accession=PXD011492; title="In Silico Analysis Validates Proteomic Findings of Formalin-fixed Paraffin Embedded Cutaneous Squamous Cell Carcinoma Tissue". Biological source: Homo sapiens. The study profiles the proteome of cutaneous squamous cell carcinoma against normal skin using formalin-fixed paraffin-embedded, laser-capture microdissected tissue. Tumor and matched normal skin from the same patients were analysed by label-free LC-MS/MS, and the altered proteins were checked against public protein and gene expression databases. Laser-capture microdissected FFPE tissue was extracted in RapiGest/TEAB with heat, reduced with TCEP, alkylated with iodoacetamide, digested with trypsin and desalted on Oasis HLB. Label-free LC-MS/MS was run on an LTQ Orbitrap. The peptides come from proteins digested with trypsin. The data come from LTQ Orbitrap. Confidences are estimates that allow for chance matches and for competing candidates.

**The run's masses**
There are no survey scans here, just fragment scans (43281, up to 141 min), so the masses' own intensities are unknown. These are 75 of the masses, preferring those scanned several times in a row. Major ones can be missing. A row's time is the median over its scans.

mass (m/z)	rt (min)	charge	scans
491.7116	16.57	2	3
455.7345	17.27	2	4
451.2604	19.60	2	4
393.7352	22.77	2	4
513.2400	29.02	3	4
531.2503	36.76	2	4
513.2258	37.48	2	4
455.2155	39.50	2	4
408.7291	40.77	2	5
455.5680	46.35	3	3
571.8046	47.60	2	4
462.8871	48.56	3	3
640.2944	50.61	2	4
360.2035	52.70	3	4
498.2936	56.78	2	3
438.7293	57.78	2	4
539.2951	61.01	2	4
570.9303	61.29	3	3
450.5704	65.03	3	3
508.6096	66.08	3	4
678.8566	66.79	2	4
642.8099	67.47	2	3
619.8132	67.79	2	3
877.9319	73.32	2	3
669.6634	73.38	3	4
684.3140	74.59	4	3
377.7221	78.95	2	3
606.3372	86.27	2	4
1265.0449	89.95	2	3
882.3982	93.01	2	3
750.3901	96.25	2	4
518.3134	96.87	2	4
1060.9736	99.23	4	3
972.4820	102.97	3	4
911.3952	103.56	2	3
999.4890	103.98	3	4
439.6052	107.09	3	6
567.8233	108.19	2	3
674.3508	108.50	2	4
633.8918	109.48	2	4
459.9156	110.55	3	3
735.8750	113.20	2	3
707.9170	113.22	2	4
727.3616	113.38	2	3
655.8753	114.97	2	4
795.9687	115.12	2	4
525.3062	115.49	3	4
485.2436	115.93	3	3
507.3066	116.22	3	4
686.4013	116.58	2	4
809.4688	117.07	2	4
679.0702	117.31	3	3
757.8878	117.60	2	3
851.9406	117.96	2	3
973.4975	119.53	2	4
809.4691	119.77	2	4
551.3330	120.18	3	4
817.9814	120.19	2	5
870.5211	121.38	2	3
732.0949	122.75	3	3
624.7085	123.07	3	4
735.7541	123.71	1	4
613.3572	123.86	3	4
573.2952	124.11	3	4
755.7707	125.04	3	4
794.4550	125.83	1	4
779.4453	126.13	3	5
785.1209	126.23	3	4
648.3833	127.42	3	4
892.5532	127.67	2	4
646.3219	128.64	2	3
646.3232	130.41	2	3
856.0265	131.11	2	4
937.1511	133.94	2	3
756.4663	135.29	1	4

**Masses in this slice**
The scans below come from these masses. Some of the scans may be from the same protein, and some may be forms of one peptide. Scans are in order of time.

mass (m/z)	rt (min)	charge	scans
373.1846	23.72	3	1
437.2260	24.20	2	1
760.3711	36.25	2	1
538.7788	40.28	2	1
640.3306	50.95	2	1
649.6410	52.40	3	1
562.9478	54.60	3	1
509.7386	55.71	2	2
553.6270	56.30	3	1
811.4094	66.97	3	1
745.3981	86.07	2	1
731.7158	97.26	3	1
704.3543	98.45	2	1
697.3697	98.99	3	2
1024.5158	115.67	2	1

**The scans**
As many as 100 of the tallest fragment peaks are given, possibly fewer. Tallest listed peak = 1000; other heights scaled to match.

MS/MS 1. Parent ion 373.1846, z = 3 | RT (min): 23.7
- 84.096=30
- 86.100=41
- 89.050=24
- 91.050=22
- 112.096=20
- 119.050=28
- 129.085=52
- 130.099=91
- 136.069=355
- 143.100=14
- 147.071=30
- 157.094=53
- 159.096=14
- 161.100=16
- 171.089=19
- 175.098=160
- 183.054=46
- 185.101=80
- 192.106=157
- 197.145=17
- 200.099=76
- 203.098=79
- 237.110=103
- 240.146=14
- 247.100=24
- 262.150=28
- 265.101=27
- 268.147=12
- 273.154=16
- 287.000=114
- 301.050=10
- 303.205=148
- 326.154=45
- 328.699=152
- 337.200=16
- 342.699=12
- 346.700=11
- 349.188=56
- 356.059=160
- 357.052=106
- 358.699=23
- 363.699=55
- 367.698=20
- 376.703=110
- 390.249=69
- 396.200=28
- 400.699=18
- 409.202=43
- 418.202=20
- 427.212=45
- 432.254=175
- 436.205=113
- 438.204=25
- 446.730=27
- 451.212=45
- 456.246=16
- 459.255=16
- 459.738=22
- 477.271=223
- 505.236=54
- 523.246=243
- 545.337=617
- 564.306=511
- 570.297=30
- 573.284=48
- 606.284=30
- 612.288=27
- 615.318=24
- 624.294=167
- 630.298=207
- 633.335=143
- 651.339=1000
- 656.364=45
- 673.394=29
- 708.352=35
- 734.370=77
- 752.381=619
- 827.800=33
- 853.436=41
Peak assignments: y3 = 390.249, y4 = 477.271, y5 = 564.306, y6 = 651.339, y7 = 752.381, y7^2 = 376.703, y8 = 853.436, y8^2 = 427.212, y6-H2O = 633.335, y7-H2O = 734.370, y7-H2O^2 = 367.698, SSSR internal = 418.202
Matches:
#1 YTTTSSSSRK	very high
Protein: Keratin, type II cytoskeletal 6A (KRT6A, P02538) (or a close relative)

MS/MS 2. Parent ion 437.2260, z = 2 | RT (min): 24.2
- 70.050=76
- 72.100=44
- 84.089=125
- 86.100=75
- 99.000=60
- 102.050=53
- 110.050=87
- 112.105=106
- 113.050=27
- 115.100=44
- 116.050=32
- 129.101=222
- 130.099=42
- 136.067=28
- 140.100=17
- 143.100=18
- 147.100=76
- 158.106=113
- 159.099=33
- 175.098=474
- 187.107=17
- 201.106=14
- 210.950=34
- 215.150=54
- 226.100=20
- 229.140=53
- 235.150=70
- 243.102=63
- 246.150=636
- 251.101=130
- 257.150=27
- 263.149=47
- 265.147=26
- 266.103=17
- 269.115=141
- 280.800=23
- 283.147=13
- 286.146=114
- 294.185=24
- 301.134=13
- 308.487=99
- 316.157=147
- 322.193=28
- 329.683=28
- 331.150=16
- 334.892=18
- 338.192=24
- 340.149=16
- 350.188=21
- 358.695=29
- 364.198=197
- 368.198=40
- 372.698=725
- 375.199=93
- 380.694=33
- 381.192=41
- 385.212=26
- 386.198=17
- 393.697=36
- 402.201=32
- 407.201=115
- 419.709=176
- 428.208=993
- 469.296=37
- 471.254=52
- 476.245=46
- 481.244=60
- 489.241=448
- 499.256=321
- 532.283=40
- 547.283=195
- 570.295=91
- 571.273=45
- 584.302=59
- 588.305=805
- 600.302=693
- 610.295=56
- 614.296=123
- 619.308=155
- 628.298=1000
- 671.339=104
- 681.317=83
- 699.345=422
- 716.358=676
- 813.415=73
Peak assignments: y2 = 246.150, y3 = 375.199, y4 = 489.241, y5 = 588.305, b2 = 286.146, b3 = 385.212, b4 = 499.256, b5 = 628.298, b6 = 699.345, y5-H2O = 570.295, y5-NH3 = 571.273, y6-NH3^2 = 364.198, b3-NH3 = 368.198, b4-H2O = 481.244, b5-H2O = 610.295, b6-H2O = 681.317, a5 = 600.302, a6 = 671.339
Matches:
#1 ERVNEAR	high
Protein: ADP-ribosylation factor 1 (ARF1, P84077) (or a close relative)

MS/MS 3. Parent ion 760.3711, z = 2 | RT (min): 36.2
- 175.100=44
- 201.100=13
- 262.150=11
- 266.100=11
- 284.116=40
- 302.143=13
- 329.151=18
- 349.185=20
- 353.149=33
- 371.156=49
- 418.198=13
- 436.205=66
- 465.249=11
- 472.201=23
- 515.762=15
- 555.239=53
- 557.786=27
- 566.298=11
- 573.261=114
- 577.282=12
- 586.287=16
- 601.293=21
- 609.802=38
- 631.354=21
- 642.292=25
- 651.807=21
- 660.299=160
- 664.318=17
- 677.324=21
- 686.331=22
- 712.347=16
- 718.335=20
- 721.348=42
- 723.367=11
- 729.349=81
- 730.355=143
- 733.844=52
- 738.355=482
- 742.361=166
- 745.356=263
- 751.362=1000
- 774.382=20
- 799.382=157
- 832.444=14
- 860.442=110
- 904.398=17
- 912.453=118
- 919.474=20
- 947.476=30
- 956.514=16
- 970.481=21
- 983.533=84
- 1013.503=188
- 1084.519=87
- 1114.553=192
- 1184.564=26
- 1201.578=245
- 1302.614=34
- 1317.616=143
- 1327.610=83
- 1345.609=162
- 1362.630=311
Peak assignments: y2 = 262.150, y3 = 349.185, y6 = 660.299, y8^2 = 465.249, y10^2 = 566.298, y11^2 = 609.802, b8 = 860.442, b9 = 947.476, b10 = 1084.519, b11^2 = 586.287, b13 = 1345.609, y4-H2O = 418.198, y6-H2O = 642.292, y7-NH3 = 799.382, y8-NH3 = 912.453, y9-NH3 = 1013.503, y10-NH3 = 1114.553, y10-NH3^2 = 557.786, y11-NH3 = 1201.578, y11-NH3^2 = 601.293, y12-NH3 = 1302.614, b4-H2O = 371.156, b5-H2O = 472.201, b6-H2O = 573.261, b7-H2O = 686.331, b11-H2O^2 = 577.282, b13-H2O = 1327.610, b13-H2O^2 = 664.318, a8 = 832.444, precursor-H2O^2 = 751.362
Matches:
#1 [Acetyl]-ASTSTTIRSHSSSR	very high
Protein: Keratin, type II cytoskeletal 6A (KRT6A, P02538) (or a close relative)

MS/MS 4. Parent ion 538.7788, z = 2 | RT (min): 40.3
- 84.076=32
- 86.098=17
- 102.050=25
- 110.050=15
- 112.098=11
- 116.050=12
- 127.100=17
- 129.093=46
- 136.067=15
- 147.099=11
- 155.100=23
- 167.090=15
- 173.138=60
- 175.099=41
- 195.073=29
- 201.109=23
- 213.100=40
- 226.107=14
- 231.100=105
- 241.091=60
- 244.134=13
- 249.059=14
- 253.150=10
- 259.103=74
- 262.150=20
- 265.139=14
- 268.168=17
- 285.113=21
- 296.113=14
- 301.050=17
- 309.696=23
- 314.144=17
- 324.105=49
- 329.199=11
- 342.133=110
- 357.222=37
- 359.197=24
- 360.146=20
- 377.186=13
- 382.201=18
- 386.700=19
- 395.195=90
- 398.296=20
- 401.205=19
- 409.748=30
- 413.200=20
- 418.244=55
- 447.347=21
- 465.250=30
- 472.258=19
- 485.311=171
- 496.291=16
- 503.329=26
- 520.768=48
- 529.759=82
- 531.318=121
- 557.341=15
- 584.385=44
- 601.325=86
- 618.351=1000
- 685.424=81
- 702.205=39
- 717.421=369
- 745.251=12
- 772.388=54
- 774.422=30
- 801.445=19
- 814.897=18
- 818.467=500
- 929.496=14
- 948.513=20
Peak assignments: y3 = 418.244, y4 = 531.318, y5 = 618.351, y6 = 717.421, y7 = 818.467, y7^2 = 409.748, b3 = 360.146, b8^2 = 472.258, y3-NH3 = 401.205, y5-NH3 = 601.325, y7-NH3 = 801.445, y8-H2O = 929.496, y8-H2O^2 = 465.250, b3-H2O = 342.133, a2 = 231.100, SLR internal = 357.222, Imm-L/I = 86.098
Matches:
#1 EETVSLRKD	very high
Protein: Proteasome subunit beta type-1 (PSMB1, P20618)

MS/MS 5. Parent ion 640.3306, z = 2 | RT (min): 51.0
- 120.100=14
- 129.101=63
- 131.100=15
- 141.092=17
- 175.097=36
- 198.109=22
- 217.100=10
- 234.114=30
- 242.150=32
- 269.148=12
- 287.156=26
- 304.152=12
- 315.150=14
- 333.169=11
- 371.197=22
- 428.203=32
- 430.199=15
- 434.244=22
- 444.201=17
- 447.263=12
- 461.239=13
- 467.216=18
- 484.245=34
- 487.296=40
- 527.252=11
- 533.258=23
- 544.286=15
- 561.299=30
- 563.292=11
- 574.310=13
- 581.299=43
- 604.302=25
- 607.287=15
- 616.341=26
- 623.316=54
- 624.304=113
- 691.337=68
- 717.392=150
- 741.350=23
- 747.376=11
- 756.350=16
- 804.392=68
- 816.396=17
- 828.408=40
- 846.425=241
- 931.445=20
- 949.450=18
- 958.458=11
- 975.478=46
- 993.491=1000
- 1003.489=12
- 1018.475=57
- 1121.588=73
Peak assignments: y4 = 487.296, y5 = 616.341, y6 = 717.392, y7 = 846.425, y8 = 993.491, y9 = 1121.588, y9^2 = 561.299, b3 = 434.244, b4 = 563.292, y7-H2O = 828.408, y8-H2O = 975.478
Matches:
#1 [Carbamidomethyl]-TKFETEQALR	high
Protein: Keratin, type I cytoskeletal 17 (KRT17, Q04695) (or a close relative)

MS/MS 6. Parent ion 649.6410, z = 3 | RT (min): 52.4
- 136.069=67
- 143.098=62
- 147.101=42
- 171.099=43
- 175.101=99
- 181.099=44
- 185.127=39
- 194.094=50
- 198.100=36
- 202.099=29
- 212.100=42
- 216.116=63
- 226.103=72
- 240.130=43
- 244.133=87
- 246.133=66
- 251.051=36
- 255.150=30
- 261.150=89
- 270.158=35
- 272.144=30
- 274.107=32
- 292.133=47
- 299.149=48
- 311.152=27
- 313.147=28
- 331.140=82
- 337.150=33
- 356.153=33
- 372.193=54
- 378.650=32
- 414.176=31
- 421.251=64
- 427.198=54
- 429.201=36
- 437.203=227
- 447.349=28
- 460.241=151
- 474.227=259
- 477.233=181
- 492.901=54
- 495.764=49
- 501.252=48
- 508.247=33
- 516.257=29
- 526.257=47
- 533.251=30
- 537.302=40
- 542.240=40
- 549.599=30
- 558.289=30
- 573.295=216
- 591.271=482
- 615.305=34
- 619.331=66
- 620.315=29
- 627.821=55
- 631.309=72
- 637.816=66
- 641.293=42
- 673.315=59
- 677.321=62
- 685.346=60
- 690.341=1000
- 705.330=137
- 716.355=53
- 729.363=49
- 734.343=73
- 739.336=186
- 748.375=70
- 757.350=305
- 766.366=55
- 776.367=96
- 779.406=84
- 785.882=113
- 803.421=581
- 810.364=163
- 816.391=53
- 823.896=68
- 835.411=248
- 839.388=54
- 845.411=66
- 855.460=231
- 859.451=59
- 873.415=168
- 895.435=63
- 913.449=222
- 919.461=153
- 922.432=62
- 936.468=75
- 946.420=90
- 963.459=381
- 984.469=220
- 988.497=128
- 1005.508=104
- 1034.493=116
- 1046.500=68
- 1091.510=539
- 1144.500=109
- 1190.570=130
Peak assignments: y4 = 477.233, y5 = 591.271, y6 = 690.341, y7 = 803.421, y8 = 963.459, y9 = 1034.493, y10 = 1091.510, y11 = 1190.570, b7 = 757.350, b9 = 913.449, b10 = 984.469, b11 = 1144.500, y2-NH3 = 244.133, y3-H2O = 372.193, y6-NH3 = 673.315, y8-NH3 = 946.420, b3-H2O = 313.147, b7-H2O = 739.336, b8-NH3 = 839.388, b9-H2O = 895.435, PNSQV internal = 526.257
Matches:
#1 SKDPNSQVGAC[Carbamidomethyl]IVNSENK	high
Protein: Deoxycytidylate deaminase (DCTD, P32321)

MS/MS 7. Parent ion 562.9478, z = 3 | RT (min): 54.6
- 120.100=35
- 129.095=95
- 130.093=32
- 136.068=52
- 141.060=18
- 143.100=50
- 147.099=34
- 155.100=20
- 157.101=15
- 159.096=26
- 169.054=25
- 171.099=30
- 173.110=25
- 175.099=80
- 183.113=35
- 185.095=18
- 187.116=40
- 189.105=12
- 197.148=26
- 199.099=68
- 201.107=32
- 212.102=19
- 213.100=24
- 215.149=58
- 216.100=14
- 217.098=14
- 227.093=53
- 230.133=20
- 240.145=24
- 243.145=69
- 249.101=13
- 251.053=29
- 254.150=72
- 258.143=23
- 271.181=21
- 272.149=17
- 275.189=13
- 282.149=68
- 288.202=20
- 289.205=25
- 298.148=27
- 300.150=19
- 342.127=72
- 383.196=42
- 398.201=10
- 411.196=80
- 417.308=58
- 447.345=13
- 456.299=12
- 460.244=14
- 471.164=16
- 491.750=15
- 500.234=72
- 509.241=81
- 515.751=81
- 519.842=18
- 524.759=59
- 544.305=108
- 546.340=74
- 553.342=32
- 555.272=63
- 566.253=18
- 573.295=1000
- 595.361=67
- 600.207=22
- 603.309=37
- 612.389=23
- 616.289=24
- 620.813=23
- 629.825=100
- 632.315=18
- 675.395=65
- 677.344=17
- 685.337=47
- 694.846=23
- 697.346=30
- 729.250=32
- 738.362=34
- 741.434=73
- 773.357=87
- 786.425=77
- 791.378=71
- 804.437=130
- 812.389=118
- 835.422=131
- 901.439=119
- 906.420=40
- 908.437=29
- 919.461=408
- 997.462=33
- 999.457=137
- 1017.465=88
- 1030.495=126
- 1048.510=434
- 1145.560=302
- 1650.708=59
Peak assignments: y3 = 417.308, y5 = 675.395, y6 = 804.437, y7 = 919.461, y7^2 = 460.244, y8 = 1048.510, y8^2 = 524.759, y9 = 1145.560, y9^2 = 573.295, y10^2 = 629.825, b3 = 300.150, y6-H2O = 786.425, y7-H2O = 901.439, y8-H2O = 1030.495, y8-H2O^2 = 515.751, y10-H2O^2 = 620.813, y11-H2O^2 = 685.337, b3-H2O = 282.149, PED internal = 342.127, PEDEE internal = 600.207, PEDEEE internal = 729.250
Matches:
#1 EGLELPEDEEEK[Methyl]KK	low
#2 EGLELPEDEEEKK[Methyl]K	low
Same sequence; the site is what is uncertain.
Protein: Heat shock protein HSP 90-beta (HSP90AB1, P08238) (or a close relative)

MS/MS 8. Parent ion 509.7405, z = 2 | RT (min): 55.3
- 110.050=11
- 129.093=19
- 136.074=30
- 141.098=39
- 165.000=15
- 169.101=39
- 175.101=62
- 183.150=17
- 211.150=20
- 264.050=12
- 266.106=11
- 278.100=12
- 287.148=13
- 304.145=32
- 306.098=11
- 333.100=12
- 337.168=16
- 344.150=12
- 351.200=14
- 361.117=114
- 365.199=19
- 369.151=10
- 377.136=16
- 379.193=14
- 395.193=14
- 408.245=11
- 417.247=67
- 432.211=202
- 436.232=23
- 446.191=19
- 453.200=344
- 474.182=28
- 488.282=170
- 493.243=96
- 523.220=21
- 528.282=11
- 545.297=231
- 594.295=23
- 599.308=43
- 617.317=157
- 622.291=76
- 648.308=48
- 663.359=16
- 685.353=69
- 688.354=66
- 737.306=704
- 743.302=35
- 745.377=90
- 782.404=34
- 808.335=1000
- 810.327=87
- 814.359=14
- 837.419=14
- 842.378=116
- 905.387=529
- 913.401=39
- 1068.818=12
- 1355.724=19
Peak assignments: y3 = 417.247, y5 = 737.306, y5^2 = 369.151, y6 = 808.335, y7 = 905.387, y7^2 = 453.200, a2 = 183.150
Matches:
#1 LPAC[Carbamidomethyl]C[Carbamidomethyl]LER	high
Protein: Voltage-dependent T-type calcium channel subunit alpha-1G (CACNA1G, O43497)

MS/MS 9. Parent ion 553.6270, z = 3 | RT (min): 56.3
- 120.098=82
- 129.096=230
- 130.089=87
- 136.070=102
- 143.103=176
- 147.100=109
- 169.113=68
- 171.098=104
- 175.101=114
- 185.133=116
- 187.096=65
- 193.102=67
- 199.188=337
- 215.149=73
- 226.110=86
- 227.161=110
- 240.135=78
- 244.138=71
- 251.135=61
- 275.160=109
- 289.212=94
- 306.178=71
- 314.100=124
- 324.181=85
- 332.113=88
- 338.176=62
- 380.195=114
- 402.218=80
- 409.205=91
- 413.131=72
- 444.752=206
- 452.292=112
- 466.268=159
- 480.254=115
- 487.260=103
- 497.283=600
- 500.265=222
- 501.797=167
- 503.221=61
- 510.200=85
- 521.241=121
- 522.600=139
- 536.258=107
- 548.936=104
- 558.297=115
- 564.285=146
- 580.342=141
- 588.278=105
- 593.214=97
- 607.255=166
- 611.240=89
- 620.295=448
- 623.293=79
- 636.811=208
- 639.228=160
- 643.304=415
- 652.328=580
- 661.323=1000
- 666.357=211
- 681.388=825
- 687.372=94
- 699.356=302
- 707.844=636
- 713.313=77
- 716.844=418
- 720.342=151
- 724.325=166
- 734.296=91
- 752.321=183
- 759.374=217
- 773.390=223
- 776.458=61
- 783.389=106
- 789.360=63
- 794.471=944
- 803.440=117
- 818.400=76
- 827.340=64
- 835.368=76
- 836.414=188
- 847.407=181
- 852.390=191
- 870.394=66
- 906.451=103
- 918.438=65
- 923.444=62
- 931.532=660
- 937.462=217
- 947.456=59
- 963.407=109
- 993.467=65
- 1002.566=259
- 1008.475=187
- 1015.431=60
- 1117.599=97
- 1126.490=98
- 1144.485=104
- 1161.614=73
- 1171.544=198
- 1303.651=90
Peak assignments: y3 = 452.292, y4 = 580.342, y5 = 681.388, y6 = 794.471, y7 = 931.532, y7^2 = 466.268, y8 = 1002.566, y8^2 = 501.797, y9 = 1117.599, y11 = 1303.651, y11^2 = 652.328, y12^2 = 716.844, y13^2 = 773.390, y6-H2O = 776.458, y12-H2O^2 = 707.844, HLTQ internal = 480.254
Matches:
#1 LLEGEDAHLTQYK[Methyl]K	high
Protein: Keratin, type I cytoskeletal 17 (KRT17, Q04695) (or a close relative)

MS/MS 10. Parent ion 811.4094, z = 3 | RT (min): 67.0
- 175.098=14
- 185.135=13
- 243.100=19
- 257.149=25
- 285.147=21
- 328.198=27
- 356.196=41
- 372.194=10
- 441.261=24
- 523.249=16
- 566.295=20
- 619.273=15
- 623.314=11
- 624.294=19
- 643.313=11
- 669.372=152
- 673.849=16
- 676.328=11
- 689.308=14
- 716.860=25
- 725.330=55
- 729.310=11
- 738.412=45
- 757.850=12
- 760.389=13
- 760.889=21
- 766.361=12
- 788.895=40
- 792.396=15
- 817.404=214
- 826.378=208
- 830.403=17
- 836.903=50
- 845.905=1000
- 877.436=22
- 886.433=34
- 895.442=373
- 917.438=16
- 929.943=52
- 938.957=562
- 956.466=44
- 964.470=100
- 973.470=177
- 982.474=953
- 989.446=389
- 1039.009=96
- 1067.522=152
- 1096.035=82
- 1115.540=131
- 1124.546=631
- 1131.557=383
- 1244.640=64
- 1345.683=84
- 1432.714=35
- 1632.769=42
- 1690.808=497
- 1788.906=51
Peak assignments: y3^2 = 175.098, y5 = 523.249, y6 = 624.294, y7 = 725.330, y8 = 826.378, y9 = 989.446, y10 = 1131.557, y11 = 1244.640, y12 = 1345.683, y13 = 1432.714, y13^2 = 716.860, y14^2 = 760.389, y15^2 = 788.895, y16^2 = 817.404, y17 = 1690.808, y17^2 = 845.905, y18^2 = 895.442, y19^2 = 938.957, y20^2 = 982.474, y21^2 = 1039.009, y22^2 = 1067.522, y23^2 = 1096.035, y24^2 = 1124.546, b5 = 356.196, y17-H2O^2 = 836.903, y18-H2O^2 = 886.433, y19-H2O^2 = 929.943, y20-H2O^2 = 973.470, y24-H2O^2 = 1115.540, a5 = 328.198, y14^2 M+1 = 760.889
Matches:
#1 AIGGGLSSVGGGSSTIK[Methyl]YTTTSSSSR	high
Protein: Keratin, type II cytoskeletal 6A (KRT6A, P02538) (or a close relative)

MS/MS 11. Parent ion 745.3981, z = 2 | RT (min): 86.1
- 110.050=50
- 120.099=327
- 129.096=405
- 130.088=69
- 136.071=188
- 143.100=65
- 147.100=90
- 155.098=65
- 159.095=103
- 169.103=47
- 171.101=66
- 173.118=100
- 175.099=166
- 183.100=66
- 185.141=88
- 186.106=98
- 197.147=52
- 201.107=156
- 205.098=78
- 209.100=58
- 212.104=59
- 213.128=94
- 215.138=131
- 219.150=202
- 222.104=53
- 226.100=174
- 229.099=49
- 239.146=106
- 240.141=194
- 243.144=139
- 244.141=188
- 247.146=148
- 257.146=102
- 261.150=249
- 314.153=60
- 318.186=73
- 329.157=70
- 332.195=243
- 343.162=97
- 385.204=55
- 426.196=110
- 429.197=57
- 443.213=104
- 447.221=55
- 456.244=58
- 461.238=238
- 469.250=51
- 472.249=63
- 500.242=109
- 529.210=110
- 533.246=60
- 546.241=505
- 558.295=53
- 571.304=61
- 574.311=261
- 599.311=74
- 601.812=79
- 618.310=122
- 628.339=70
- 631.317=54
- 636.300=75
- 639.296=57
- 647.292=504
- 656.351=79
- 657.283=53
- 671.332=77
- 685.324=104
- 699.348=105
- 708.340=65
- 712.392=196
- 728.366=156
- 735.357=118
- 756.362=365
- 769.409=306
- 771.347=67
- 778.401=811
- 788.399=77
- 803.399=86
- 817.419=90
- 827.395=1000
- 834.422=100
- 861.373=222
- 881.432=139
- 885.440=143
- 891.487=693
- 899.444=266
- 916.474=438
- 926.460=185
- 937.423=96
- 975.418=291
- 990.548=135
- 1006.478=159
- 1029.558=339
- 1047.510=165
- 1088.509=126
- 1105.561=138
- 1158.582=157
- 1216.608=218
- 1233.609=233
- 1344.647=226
Peak assignments: y2 = 261.150, y3 = 332.195, y4 = 461.238, y5 = 574.311, y7 = 778.401, y8 = 891.487, y9 = 990.548, y10 = 1105.561, b4 = 500.242, b5 = 599.311, b6 = 712.392, b7 = 769.409, b7^2 = 385.204, b8 = 916.474, b9 = 1029.558, b10 = 1158.582, y1-NH3 = 130.088, y2-H2O = 243.144, y4-H2O = 443.213, y11-NH3 = 1216.608, y12-NH3 = 1344.647, b2-H2O = 239.146, b8-NH3 = 899.444, b10-NH3^2 = 571.304, a4 = 472.249, GFLE internal = 447.221, QDVL internal = 456.244
Matches:
#1 KQQDVLGFLEANK	very high
Protein: Adapter SH3BGRL (SH3BGRL, O75368)

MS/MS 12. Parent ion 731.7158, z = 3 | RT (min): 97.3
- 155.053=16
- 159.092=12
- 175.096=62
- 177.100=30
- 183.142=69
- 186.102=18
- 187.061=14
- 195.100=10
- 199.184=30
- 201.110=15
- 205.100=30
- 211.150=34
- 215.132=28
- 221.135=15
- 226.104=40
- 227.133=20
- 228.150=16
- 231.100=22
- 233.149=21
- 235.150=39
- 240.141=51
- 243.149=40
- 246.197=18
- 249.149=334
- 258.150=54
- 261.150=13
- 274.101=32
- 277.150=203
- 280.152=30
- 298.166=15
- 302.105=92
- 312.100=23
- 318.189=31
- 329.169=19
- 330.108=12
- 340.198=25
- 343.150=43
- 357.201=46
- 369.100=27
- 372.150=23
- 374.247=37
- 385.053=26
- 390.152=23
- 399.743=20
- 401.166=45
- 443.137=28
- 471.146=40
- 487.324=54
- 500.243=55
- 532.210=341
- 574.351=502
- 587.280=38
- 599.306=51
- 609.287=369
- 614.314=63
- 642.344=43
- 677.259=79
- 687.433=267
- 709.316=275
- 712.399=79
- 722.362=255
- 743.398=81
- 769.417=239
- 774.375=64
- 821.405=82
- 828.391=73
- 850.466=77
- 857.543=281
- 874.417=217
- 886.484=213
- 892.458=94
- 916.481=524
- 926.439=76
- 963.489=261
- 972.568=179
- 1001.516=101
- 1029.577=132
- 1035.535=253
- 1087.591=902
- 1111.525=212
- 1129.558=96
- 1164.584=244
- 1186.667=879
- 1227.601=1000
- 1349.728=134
Relative to scan 11, the neutral mass is about 703.34 Da heavier. Shared peaks include that scan's b4, b5, b6, b7, b8 and b9. Shifted by that mass: scan 11's y3 to 1035.535 (y9 here), y4 to 1164.584 (y10 here).
Peak assignments: y5 = 609.287, y6 = 722.362, y7 = 850.466, y9 = 1035.535, y10 = 1164.584, b4 = 500.243, b5 = 599.306, b6 = 712.399, b7 = 769.417, b8 = 916.481, b9 = 1029.577, y2-H2O = 258.150, b16-NH3^2 = 886.484, QQD internal = 372.150
Matches:
#1 KQQDVLGFLEANKIGFEEK	very high
Protein: Adapter SH3BGRL (SH3BGRL, O75368)

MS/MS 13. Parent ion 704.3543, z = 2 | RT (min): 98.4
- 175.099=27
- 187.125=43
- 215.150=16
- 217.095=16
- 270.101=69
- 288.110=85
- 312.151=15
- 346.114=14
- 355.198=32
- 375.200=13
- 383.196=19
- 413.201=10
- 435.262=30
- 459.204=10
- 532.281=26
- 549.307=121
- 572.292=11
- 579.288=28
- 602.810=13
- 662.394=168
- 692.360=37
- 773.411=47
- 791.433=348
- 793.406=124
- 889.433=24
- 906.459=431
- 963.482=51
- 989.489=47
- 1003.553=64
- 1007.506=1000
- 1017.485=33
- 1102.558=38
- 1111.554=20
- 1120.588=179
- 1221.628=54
Peak assignments: y3 = 435.262, y4 = 549.307, y5 = 662.394, y6 = 791.433, y7 = 906.459, y8 = 1007.506, y9 = 1120.588, y10 = 1221.628, y4-NH3 = 532.281, y7-NH3 = 889.433, y8-H2O = 989.489, y10-NH3^2 = 602.810, INF internal = 375.200, LTDE internal = 459.204
Matches:
#1 ADTLTDEINFLR	very high
Protein: Keratin, type II cytoskeletal 6A (KRT6A, P02538) (or a close relative)

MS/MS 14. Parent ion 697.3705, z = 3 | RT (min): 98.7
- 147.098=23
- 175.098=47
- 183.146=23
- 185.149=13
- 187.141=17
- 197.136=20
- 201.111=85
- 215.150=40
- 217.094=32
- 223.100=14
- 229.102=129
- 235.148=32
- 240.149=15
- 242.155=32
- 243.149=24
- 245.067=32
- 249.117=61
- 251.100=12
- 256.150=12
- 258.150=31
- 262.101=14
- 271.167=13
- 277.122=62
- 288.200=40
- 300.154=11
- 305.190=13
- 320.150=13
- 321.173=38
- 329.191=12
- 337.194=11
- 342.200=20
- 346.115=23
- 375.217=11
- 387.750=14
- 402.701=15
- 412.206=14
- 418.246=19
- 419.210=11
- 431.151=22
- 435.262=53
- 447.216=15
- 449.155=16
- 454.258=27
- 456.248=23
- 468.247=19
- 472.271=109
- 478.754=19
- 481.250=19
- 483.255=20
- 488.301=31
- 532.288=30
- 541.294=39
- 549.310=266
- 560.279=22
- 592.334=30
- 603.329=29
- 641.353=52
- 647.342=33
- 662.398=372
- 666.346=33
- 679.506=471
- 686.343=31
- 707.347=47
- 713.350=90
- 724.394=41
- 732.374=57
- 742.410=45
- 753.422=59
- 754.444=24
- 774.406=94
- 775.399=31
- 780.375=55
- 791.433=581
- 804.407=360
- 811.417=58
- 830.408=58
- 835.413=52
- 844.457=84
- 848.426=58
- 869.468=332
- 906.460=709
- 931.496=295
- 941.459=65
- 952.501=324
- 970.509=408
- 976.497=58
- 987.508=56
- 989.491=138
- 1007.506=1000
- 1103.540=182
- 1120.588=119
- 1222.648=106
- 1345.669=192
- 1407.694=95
Compared with scan 13, this peptide measures about 682.40 Da heavier. Shared peaks include that scan's y3, y4, y5, y6, y7, y8 and y9.
Peak assignments: y2 = 288.200, y3 = 435.262, y4 = 549.310, y5 = 662.398, y6 = 791.433, y7 = 906.460, y8 = 1007.506, y9 = 1120.588, y12 = 1407.694, y13^2 = 775.399, y16^2 = 931.496, b3 = 342.200, b5 = 541.294, b7 = 754.444, b8 = 869.468, b9 = 970.509, y3-NH3 = 418.246, y4-NH3 = 532.288, y6-NH3 = 774.406, y8-H2O = 989.491, y17-NH3^2 = 987.508, b9-H2O = 952.501
Matches:
#1 VELQAK[Methyl]ADTLTDEINFLR	high
Protein: Keratin, type II cytoskeletal 6A (KRT6A, P02538) (or a close relative)

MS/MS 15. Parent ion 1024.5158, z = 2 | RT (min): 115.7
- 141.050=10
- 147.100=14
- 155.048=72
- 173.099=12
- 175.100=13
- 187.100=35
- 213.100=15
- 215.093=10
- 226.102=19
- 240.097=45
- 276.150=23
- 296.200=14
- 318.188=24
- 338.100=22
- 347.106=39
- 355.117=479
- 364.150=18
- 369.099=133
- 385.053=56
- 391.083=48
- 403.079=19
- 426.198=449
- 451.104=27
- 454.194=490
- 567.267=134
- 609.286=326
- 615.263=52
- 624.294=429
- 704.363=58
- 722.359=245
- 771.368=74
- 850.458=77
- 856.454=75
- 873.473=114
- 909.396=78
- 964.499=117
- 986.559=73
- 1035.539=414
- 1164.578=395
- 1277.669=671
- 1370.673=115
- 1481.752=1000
Relative to scan 12, the neutral mass is about 145.11 Da lighter. Shared peaks include that scan's y5, y6, y7, y9 and y10. Shifted by that mass: that scan's b5 to 454.194 (b4 here), b7 to 624.294 (b6 here), b8 to 771.368 (b7 here).
Peak assignments: y2 = 276.150, y5 = 609.286, y6 = 722.359, y7 = 850.458, y8 = 964.499, y9 = 1035.539, y10 = 1164.578, y11 = 1277.669, y13 = 1481.752, b2 = 240.097, b3 = 355.117, b4 = 454.194, b5 = 567.267, b6 = 624.294, b7 = 771.368, y6-H2O = 704.363, b3-NH3 = 338.100, a4 = 426.198
Matches:
#1 [Gln->pyro-Glu]-QQDVLGFLEANKIGFEEK	very high
Protein: Adapter SH3BGRL (SH3BGRL, O75368)

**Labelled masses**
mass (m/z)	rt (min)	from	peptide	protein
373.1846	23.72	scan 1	YTTTSSSSRK	KRT6A (or a close relative)
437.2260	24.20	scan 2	ERVNEAR	ARF1 (or a close relative)
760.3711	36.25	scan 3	[Acetyl]-ASTSTTIRSHSSSR	KRT6A (or a close relative)
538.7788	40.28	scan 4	EETVSLRKD	PSMB1
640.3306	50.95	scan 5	[Carbamidomethyl]-TKFETEQALR	KRT17 (or a close relative)
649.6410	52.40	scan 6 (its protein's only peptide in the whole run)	SKDPNSQVGAC[Carbamidomethyl]IVNSENK	DCTD (rests on one peptide)
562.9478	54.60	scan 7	EGLELPEDEEEK[Methyl]KK (site uncertain)	HSP90AB1 (or a close relative)
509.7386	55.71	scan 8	LPAC[Carbamidomethyl]C[Carbamidomethyl]LER	CACNA1G
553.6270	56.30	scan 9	LLEGEDAHLTQYK[Methyl]K	KRT17 (or a close relative)
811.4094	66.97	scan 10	AIGGGLSSVGGGSSTIK[Methyl]YTTTSSSSR	KRT6A (or a close relative)
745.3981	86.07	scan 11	KQQDVLGFLEANK	SH3BGRL
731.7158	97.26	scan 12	KQQDVLGFLEANKIGFEEK	SH3BGRL
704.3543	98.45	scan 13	ADTLTDEINFLR	KRT6A (or a close relative)
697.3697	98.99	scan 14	VELQAK[Methyl]ADTLTDEINFLR	KRT6A (or a close relative)
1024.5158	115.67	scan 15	[Gln->pyro-Glu]-QQDVLGFLEANKIGFEEK	SH3BGRL

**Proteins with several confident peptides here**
- Scans 1, 3, 10, 13 and 14: 5 peptides of Keratin, type II cytoskeletal 6A (KRT6A, P02538). These scans cover residues 2-15, 282-299 and 534-560 of its 564 residues. Each could also come from a close relative.
- Scans 5 and 9: 2 peptides of Keratin, type I cytoskeletal 17 (KRT17, Q04695). These scans cover residues 171-180 and 387-400 of its 432 residues. 1 of the peptides could also come from a close relative.
- Scans 11, 12 and 15: 3 peptides of Adapter SH3BGRL (SH3BGRL, O75368). These scans cover residues 19-37 of its 114 residues.